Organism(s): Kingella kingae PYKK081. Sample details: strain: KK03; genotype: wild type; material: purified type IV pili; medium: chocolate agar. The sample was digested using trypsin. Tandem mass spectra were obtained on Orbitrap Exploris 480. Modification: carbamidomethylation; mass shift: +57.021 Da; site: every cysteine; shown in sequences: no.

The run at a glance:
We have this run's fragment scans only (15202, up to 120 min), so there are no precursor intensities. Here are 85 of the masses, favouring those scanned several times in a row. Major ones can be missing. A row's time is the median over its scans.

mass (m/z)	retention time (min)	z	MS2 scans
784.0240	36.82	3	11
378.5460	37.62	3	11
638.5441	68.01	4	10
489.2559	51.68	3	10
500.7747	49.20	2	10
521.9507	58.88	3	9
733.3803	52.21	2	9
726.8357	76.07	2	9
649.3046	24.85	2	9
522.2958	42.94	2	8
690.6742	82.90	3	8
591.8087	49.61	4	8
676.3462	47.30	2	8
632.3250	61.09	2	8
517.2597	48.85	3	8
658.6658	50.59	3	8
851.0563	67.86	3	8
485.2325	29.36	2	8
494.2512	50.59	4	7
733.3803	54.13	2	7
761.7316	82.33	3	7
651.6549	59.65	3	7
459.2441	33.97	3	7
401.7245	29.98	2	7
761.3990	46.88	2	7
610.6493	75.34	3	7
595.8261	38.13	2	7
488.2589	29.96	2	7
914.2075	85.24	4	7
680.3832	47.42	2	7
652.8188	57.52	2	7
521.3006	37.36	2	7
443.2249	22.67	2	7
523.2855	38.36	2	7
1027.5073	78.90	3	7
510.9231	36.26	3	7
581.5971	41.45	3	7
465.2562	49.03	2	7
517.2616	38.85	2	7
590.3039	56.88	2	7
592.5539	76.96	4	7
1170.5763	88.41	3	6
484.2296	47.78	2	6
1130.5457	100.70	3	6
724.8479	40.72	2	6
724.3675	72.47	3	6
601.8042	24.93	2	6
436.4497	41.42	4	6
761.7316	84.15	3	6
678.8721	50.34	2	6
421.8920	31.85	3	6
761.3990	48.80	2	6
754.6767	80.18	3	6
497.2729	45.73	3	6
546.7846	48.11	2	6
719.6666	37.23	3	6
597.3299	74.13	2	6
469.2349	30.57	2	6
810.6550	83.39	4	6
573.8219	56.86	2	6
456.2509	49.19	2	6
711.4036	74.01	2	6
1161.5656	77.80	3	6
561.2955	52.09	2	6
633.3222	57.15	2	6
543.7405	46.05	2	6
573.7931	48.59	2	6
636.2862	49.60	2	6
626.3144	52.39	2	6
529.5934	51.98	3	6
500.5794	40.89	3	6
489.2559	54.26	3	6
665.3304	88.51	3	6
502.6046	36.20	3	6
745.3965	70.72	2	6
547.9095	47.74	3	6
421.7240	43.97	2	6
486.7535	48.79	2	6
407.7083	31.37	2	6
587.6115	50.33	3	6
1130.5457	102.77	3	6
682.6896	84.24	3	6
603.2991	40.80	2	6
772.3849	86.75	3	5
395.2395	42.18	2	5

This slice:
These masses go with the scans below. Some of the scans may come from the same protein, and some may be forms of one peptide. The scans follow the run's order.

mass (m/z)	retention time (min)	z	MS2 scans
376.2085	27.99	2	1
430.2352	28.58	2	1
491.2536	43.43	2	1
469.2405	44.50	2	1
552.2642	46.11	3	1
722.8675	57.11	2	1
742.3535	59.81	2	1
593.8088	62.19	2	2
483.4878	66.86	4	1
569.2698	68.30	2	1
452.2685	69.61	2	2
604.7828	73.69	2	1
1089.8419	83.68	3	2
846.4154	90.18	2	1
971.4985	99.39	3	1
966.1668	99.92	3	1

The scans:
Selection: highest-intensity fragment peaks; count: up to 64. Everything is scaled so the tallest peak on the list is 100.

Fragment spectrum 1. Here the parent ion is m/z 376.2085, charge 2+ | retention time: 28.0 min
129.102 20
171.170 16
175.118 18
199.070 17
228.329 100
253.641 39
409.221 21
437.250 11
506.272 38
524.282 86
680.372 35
Ions assigned:
175.12 → y1
437.25 → y3
524.28 → y4
680.37 → y6
506.27 → y4-H2O
253.64 → y4-H2O^2
Best match: AGVSYVR (0.90)

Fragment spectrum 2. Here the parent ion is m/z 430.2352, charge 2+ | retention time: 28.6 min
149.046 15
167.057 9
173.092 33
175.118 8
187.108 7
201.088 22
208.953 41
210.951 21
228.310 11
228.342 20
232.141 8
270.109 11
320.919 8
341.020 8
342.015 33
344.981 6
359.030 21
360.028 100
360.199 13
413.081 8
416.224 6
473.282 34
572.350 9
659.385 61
Ions assigned:
175.12 → y1
232.14 → y2
360.20 → y3
473.28 → y4
572.35 → y5
659.39 → y6
201.09 → b2
270.11 → b3-H2O
173.09 → a2
Best match: AESVLQGR (0.99)

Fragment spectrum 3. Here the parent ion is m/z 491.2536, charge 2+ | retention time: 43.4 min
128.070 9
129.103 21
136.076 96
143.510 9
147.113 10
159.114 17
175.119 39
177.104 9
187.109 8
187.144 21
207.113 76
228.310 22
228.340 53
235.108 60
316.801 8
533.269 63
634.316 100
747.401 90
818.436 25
Ions assigned:
175.12 → y1
533.27 → y5
634.32 → y6
747.40 → y7
818.44 → y8
235.11 → b2
207.11 → a2
159.11 → SV-CO internal
187.11 → SV internal
136.08 → imm(Y)
Best match: YALTGSVDR (0.99)

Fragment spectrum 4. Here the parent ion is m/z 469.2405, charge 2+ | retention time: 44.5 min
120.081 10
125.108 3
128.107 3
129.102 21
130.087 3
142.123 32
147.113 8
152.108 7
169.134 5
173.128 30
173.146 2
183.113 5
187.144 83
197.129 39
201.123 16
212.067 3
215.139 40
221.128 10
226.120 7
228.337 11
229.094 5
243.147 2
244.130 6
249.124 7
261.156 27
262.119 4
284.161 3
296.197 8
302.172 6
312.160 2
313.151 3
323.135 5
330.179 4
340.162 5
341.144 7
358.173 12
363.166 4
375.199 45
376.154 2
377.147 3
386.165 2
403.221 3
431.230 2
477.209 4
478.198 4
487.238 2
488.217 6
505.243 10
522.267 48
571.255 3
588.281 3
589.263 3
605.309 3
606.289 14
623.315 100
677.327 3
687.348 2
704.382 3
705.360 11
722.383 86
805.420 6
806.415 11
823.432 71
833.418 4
Ions assigned: nothing assigned
Best match: none found
Seems to contain ions of: ITVTFNNK (2+, m/z 468.76): y1 147.11, b2 215.14, y2 261.16, y3 375.20, y4 522.27, y5 623.32, y6 722.38, y7 823.43

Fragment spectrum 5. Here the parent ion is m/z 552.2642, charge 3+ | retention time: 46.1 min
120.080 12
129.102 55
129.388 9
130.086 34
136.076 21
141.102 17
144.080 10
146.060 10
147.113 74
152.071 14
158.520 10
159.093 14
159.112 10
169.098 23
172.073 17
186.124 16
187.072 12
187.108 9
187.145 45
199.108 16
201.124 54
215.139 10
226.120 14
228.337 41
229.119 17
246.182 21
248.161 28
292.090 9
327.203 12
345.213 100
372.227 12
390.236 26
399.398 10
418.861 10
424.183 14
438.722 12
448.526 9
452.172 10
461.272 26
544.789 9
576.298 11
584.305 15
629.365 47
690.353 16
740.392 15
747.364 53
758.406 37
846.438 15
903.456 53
Ions assigned: nothing assigned
Best match: unidentified

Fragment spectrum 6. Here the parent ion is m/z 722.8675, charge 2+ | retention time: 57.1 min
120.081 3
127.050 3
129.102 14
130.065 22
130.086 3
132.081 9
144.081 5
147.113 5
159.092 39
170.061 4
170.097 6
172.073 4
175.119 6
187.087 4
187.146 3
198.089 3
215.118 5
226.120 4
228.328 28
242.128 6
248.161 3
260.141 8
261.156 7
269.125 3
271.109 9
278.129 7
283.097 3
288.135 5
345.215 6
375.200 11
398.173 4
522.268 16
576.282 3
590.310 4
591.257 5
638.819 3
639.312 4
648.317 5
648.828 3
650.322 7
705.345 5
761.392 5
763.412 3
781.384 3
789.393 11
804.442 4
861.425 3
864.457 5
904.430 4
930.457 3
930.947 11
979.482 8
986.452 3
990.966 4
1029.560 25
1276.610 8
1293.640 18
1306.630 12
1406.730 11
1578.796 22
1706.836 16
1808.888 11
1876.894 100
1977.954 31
Ions assigned:
147.11 → y1
590.31 → y6
804.44 → y8
1029.56 → y10
129.10 → y1-H2O
130.09 → y1-NH3
650.32 → y13-NH3^2
269.13 → b4-H2O
398.17 → b5-H2O
Best match: AGGTEPQTLADLGSK (0.80); else none of these (0.20)
Probably co-isolated: ATM(ox)M(ox)DTIQFAER (2+, m/z 723.32): y1 175.12, y3 375.20, y4 522.27, y6 763.41, y7 864.46, y8 979.48

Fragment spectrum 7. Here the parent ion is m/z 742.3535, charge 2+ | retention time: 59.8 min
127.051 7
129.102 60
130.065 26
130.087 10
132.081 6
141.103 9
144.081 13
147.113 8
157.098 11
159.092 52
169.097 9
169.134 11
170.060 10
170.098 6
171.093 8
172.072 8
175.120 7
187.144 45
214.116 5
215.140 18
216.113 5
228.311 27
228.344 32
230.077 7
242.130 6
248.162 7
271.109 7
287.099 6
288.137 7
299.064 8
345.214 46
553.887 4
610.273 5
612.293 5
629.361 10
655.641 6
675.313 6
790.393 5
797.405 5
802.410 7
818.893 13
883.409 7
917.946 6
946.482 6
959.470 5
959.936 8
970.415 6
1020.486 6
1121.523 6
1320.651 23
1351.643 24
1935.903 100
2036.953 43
Ions assigned: nothing assigned
Best match: unidentified

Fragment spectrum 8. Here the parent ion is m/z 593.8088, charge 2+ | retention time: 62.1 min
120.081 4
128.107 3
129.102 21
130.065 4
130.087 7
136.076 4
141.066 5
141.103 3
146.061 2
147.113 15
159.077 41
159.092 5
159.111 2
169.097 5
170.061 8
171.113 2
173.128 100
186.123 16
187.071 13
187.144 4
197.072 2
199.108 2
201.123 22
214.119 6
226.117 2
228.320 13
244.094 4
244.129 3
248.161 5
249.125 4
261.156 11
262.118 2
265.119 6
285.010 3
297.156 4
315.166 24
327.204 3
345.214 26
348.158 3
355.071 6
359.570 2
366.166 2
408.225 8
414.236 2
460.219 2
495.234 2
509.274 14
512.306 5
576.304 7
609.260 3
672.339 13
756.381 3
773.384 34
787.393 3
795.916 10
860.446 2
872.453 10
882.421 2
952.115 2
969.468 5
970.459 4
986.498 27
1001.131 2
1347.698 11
Ions assigned:
147.11 → y1
261.16 → y2
408.23 → y3
509.27 → y4
672.34 → y5
773.38 → y6
872.45 → y7
986.50 → y8
201.12 → b2
315.17 → b3
414.24 → b4
129.10 → y1-H2O
130.09 → y1-NH3
244.13 → y2-NH3
969.47 → y8-NH3
297.16 → b3-H2O
173.13 → a2
186.12 → NV-CO internal
214.12 → NV internal
249.13 → TF internal
262.12 → FN internal
265.12 → TY internal
327.20 → INV internal
348.16 → TYT-H2O internal
366.17 → TYT internal
120.08 → imm(F)
136.08 → imm(Y)
Best match: SINVTYTFNK (0.99)

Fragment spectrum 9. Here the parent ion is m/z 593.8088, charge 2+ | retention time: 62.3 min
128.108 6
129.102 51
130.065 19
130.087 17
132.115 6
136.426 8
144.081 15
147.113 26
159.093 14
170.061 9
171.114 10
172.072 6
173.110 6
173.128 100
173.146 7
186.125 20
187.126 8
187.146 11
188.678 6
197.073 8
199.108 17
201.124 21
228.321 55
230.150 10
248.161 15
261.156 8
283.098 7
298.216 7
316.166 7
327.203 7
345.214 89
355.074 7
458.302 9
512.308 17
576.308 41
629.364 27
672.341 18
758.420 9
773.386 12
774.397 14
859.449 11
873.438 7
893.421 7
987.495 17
The same precursor as scan 8 and at about the same time. The peaks in common include that scan's b2, y1, y2, y5 and y6.
Ions assigned:
147.11 → y1
261.16 → y2
672.34 → y5
773.39 → y6
201.12 → b2
129.10 → y1-H2O
130.09 → y1-NH3
173.13 → a2
327.20 → INV internal
Best match: SINVTYTFNK (0.99)

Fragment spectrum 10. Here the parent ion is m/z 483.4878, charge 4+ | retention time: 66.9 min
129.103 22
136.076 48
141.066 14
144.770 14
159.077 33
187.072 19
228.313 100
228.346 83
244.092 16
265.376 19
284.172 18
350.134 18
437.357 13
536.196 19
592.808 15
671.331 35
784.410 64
Ions assigned:
284.17 → y2
671.33 → y5
784.41 → y6
187.07 → b2
536.20 → b5
129.10 → y1-H2O
159.08 → a2
244.09 → GDA internal
350.13 → ADY internal
136.08 → imm(Y)
Best match: GEADYVLGDAGVLSYHHK (0.90)

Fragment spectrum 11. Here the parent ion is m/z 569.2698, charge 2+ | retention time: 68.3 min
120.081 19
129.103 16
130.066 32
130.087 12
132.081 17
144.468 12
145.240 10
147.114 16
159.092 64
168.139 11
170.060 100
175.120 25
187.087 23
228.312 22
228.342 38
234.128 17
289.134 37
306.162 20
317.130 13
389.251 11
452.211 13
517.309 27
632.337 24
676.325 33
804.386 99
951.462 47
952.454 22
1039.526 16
Ions assigned:
175.12 → y1
389.25 → y3
517.31 → y4
632.34 → y5
804.39 → y7
951.46 → y8
306.16 → a2
120.08 → imm(F)
159.09 → imm(W)
Best match: WFGDDQTLR (0.99)

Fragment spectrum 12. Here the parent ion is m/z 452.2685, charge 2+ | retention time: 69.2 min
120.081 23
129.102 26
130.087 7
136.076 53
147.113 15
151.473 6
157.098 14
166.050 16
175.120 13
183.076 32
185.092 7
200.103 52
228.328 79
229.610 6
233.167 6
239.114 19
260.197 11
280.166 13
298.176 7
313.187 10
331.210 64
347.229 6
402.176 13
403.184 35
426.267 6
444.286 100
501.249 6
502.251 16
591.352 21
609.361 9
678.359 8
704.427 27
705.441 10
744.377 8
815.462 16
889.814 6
Ions assigned:
147.11 → y1
260.20 → y2
347.23 → y3
444.29 → y4
591.35 → y5
704.43 → y6
200.10 → b2
313.19 → b3
129.10 → y1-H2O
130.09 → y1-NH3
426.27 → y4-H2O
815.46 → y7-NH3
183.08 → b2-NH3
157.10 → PS-CO internal
185.09 → PS internal
280.17 → PSL-H2O internal
298.18 → PSL internal
120.08 → imm(F)
Best match: AQLFPSLK (0.99)

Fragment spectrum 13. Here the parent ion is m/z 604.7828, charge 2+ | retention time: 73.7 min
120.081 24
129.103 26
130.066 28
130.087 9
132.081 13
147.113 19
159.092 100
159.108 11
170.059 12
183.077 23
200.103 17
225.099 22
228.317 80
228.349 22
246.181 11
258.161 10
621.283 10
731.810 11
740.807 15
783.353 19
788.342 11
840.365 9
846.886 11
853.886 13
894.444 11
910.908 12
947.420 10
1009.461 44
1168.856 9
Ions assigned:
147.11 → y1
246.18 → y2
894.44 → y7
1009.46 → y8
200.10 → b2
129.10 → y1-H2O
130.09 → y1-NH3
183.08 → b2-NH3
120.08 → imm(F)
159.09 → imm(W)
Best match: AQDAFEDWVK (0.90)

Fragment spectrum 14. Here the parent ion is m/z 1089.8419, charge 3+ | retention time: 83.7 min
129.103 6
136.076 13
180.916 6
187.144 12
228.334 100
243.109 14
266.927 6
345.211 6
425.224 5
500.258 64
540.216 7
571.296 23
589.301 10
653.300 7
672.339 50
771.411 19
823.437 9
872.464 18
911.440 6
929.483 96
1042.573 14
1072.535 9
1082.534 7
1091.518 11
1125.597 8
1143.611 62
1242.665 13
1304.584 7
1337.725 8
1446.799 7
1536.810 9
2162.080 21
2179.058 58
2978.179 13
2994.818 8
Ions assigned:
500.26 → y4
571.30 → y5
672.34 → y6
771.41 → y7
872.46 → y8
929.48 → y9
1042.57 → y10
1143.61 → y11
1242.67 → y12
1125.60 → y11-H2O
136.08 → imm(Y)
Best match: AGTYMIDTAYVDSETYN(deam)QVTLGTVTAPNNR via the M+1 peak (0.70); else AGTYMIDTAYVDSETYNQ(deam)VTLGTVTAPNNR via the M+1 peak (0.15); else none of these (0.15)

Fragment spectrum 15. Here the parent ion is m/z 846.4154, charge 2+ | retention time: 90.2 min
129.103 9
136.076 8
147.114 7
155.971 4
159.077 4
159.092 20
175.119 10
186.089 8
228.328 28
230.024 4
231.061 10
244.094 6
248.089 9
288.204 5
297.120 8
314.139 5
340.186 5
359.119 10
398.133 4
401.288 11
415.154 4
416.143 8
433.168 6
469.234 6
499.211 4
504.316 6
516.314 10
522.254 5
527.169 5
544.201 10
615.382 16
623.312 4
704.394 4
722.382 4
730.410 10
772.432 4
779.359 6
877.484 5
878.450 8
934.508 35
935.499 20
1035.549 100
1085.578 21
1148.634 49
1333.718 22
Ions assigned:
175.12 → y1
288.20 → y2
401.29 → y3
516.31 → y4
615.38 → y5
730.41 → y6
877.48 → y7
934.51 → y8
1035.55 → y9
1148.63 → y10
1333.72 → y12
231.06 → b2
359.12 → b3
416.14 → b4
544.20 → b5
722.38 → y13-H2O^2
398.13 → b4-H2O
527.17 → b5-NH3
159.08 → TG internal
186.09 → QG internal
244.09 → DQ internal
Best match: DDQGQITGFDVDILR (0.99)

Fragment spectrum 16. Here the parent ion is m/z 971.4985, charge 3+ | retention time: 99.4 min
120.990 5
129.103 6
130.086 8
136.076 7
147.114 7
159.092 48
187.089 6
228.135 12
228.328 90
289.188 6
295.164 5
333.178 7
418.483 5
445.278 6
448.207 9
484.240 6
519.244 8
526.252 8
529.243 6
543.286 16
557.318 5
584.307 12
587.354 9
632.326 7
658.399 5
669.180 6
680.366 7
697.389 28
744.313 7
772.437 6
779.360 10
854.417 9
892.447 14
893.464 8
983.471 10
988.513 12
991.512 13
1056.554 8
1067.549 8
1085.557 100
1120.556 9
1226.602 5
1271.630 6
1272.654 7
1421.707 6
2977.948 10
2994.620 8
Ions assigned:
147.11 → y1
333.18 → y3
448.21 → y4
519.24 → y5
632.33 → y6
779.36 → y7
892.45 → y8
991.51 → y9
1120.56 → y10
228.14 → b2
584.31 → b5
697.39 → b6
129.10 → y1-H2O
130.09 → y1-NH3
1056.55 → y10-CH4SO
680.37 → b6-NH3
526.25 → PAELD internal
Best match: LNVEQIPAELDSQIELEVLM(ox)IADGEK (0.90)

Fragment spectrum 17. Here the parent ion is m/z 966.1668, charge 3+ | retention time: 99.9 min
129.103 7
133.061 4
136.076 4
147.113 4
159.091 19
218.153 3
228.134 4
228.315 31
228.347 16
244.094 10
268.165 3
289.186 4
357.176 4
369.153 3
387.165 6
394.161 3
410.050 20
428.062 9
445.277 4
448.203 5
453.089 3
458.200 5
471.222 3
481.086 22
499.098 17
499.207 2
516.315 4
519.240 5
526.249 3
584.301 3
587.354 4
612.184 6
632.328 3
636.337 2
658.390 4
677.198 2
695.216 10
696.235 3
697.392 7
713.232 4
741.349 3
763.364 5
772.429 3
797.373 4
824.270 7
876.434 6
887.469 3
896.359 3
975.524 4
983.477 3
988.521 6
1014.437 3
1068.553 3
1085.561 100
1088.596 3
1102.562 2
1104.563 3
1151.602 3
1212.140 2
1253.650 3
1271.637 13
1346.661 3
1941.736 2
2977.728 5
Against scan 16, this peptide measures about 16.00 Da lighter. Recurring here: scan 16's b2, b5, b6, y1, y4, y5 and y6. Moved by the same mass: scan 16's y7 to 763.36, y8 to 876.43, y9 to 975.52, y10 to 1104.56.
Ions assigned:
147.11 → y1
448.20 → y4
519.24 → y5
632.33 → y6
763.36 → y7
876.43 → y8
975.52 → y9
1104.56 → y10
1346.66 → y12
228.13 → b2
584.30 → b5
697.39 → b6
129.10 → y1-H2O
1212.14 → y22-H2O^2
Best match: LNVEQIPAELDSQIELEVLMIADGEK (0.90)

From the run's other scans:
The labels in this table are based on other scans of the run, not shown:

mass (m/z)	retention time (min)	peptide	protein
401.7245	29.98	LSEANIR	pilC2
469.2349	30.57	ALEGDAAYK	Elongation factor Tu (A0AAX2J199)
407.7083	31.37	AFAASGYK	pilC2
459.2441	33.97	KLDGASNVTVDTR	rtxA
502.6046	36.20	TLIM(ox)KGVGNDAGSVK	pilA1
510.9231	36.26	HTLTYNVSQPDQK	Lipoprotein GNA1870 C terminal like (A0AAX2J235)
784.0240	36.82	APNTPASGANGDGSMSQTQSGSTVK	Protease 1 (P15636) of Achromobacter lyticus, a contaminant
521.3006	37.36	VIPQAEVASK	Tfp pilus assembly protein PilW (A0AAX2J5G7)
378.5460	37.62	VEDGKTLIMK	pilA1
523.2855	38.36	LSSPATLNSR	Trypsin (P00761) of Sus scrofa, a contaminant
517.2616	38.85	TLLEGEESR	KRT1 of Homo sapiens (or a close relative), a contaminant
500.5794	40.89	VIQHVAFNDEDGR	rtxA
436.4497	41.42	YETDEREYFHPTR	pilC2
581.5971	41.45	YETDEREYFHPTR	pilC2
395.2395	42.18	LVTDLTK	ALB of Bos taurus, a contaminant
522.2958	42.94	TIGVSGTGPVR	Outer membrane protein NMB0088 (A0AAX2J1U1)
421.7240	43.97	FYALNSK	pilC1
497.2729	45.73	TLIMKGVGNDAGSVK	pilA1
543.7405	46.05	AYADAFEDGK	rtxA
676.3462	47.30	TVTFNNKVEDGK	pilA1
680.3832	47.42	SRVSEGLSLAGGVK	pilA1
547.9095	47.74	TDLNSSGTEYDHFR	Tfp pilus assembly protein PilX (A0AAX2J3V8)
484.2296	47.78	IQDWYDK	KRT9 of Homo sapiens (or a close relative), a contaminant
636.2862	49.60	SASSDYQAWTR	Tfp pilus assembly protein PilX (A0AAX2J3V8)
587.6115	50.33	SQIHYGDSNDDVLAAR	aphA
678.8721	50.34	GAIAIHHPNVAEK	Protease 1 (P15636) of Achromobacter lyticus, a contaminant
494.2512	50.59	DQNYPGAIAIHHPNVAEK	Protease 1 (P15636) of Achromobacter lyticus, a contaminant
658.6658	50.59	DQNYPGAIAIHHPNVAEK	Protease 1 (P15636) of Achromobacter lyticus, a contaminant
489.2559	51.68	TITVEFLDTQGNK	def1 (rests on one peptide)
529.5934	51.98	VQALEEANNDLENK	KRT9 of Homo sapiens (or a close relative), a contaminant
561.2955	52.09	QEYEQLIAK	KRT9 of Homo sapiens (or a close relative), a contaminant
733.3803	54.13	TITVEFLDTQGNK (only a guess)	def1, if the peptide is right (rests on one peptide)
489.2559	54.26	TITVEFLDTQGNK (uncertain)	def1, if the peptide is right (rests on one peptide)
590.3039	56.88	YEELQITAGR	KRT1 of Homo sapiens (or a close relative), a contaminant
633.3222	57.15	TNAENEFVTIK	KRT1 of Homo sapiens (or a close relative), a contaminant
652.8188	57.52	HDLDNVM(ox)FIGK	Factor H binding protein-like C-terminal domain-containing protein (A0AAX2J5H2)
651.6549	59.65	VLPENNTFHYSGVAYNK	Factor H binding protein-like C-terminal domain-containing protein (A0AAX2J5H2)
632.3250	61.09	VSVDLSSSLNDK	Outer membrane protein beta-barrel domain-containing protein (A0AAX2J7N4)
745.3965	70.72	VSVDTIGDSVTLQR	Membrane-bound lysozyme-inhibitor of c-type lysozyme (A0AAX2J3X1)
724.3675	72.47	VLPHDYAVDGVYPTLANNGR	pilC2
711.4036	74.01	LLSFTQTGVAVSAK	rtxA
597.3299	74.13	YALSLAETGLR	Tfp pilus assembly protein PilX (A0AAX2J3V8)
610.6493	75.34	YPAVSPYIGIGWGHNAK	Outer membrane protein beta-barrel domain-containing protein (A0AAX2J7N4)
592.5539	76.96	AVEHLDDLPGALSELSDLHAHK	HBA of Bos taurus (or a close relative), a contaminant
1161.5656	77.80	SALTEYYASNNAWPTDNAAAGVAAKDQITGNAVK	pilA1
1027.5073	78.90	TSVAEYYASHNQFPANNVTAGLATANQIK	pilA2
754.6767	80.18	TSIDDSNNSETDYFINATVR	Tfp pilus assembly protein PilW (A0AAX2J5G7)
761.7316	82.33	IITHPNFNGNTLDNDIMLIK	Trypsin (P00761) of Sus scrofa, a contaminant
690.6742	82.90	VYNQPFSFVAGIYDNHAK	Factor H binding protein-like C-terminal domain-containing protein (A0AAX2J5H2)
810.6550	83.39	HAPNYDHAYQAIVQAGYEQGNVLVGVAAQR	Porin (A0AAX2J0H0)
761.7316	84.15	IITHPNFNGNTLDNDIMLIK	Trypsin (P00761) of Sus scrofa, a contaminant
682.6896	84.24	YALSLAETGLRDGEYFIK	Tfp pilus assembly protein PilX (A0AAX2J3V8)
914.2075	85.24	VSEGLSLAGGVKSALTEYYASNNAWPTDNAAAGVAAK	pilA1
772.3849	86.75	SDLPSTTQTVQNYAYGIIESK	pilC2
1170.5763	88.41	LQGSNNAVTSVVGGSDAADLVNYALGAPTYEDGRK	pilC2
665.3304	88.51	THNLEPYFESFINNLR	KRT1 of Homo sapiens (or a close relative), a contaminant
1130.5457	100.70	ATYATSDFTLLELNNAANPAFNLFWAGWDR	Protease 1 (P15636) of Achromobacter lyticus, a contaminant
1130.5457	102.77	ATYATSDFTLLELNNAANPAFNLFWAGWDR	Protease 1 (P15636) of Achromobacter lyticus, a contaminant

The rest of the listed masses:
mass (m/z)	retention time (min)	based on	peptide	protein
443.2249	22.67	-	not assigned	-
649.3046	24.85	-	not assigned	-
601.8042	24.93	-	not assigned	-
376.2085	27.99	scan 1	AGVSYVR	Autotransporter domain-containing protein (A0AAX2J2R6)
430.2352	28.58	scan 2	AESVLQGR	ACP-like domain-containing protein (A0AAX2J155)
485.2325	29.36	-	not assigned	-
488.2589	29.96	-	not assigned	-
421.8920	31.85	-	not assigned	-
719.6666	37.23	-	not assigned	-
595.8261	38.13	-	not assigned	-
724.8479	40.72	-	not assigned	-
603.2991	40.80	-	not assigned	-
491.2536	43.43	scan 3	YALTGSVDR	Autotransporter domain-containing protein (A0AAX2J2R6)
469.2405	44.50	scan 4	not assigned	-
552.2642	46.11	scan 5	not assigned	-
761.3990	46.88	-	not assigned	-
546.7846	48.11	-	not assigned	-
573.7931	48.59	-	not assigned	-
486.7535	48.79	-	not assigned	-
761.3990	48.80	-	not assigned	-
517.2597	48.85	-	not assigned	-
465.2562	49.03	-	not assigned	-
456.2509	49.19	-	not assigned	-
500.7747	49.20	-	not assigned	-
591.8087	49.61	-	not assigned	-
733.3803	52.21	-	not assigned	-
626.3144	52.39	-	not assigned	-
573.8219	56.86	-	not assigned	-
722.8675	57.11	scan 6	AGGTEPQTLADLGSK (uncertain)	Probable amino-acid ABC transporter-binding protein HI_1080 (A0AAX2J5T9), if the peptide is right
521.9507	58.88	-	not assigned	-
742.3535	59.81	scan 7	not assigned	-
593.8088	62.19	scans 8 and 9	SINVTYTFNK	ACP-like domain-containing protein (A0AAX2J155)
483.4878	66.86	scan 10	GEADYVLGDAGVLSYHHK	Probable amino-acid ABC transporter-binding protein HI_1080 (A0AAX2J5T9)
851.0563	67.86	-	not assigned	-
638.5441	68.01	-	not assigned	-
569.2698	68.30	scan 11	WFGDDQTLR	Probable amino-acid ABC transporter-binding protein HI_1080 (A0AAX2J5T9)
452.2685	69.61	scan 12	AQLFPSLK	Probable amino-acid ABC transporter-binding protein HI_1080 (A0AAX2J5T9)
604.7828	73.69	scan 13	AQDAFEDWVK	Autotransporter domain-containing protein (A0AAX2J2R6)
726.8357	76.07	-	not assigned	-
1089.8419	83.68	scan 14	AGTYMIDTAYVDSETYN(deam)QVTLGTVTAPNNR via the M+1 peak (uncertain)	ACP-like domain-containing protein (A0AAX2J155)
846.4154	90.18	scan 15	DDQGQITGFDVDILR	Probable amino-acid ABC transporter-binding protein HI_1080 (A0AAX2J5T9)
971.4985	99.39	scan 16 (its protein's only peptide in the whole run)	LNVEQIPAELDSQIELEVLM(ox)IADGEK	rplU (rests on one peptide)
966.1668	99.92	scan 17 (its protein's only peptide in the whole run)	LNVEQIPAELDSQIELEVLMIADGEK	rplU (rests on one peptide)

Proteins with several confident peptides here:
- Scans 1, 3 and 13: 3 peptides of Autotransporter domain-containing protein (NCTC10529_00800, A0AAX2J2R6). These scans cover residues 117-126, 276-284 and 399-405 of its 420 residues.
- Scans 2, 8, 9 and 14: 3 peptides of ACP-like domain-containing protein (NCTC10529_00463, A0AAX2J155). These scans cover residues 38-47, 54-61 and 82-111 of its 120 residues.
- Scans 10, 11, 12 and 15: 4 peptides of Probable amino-acid ABC transporter-binding protein HI_1080 (NCTC10529_01870, A0AAX2J5T9). These scans cover residues 69-83, 101-108, 198-215 and 273-281 of its 286 residues. Scan 6 may belong here too.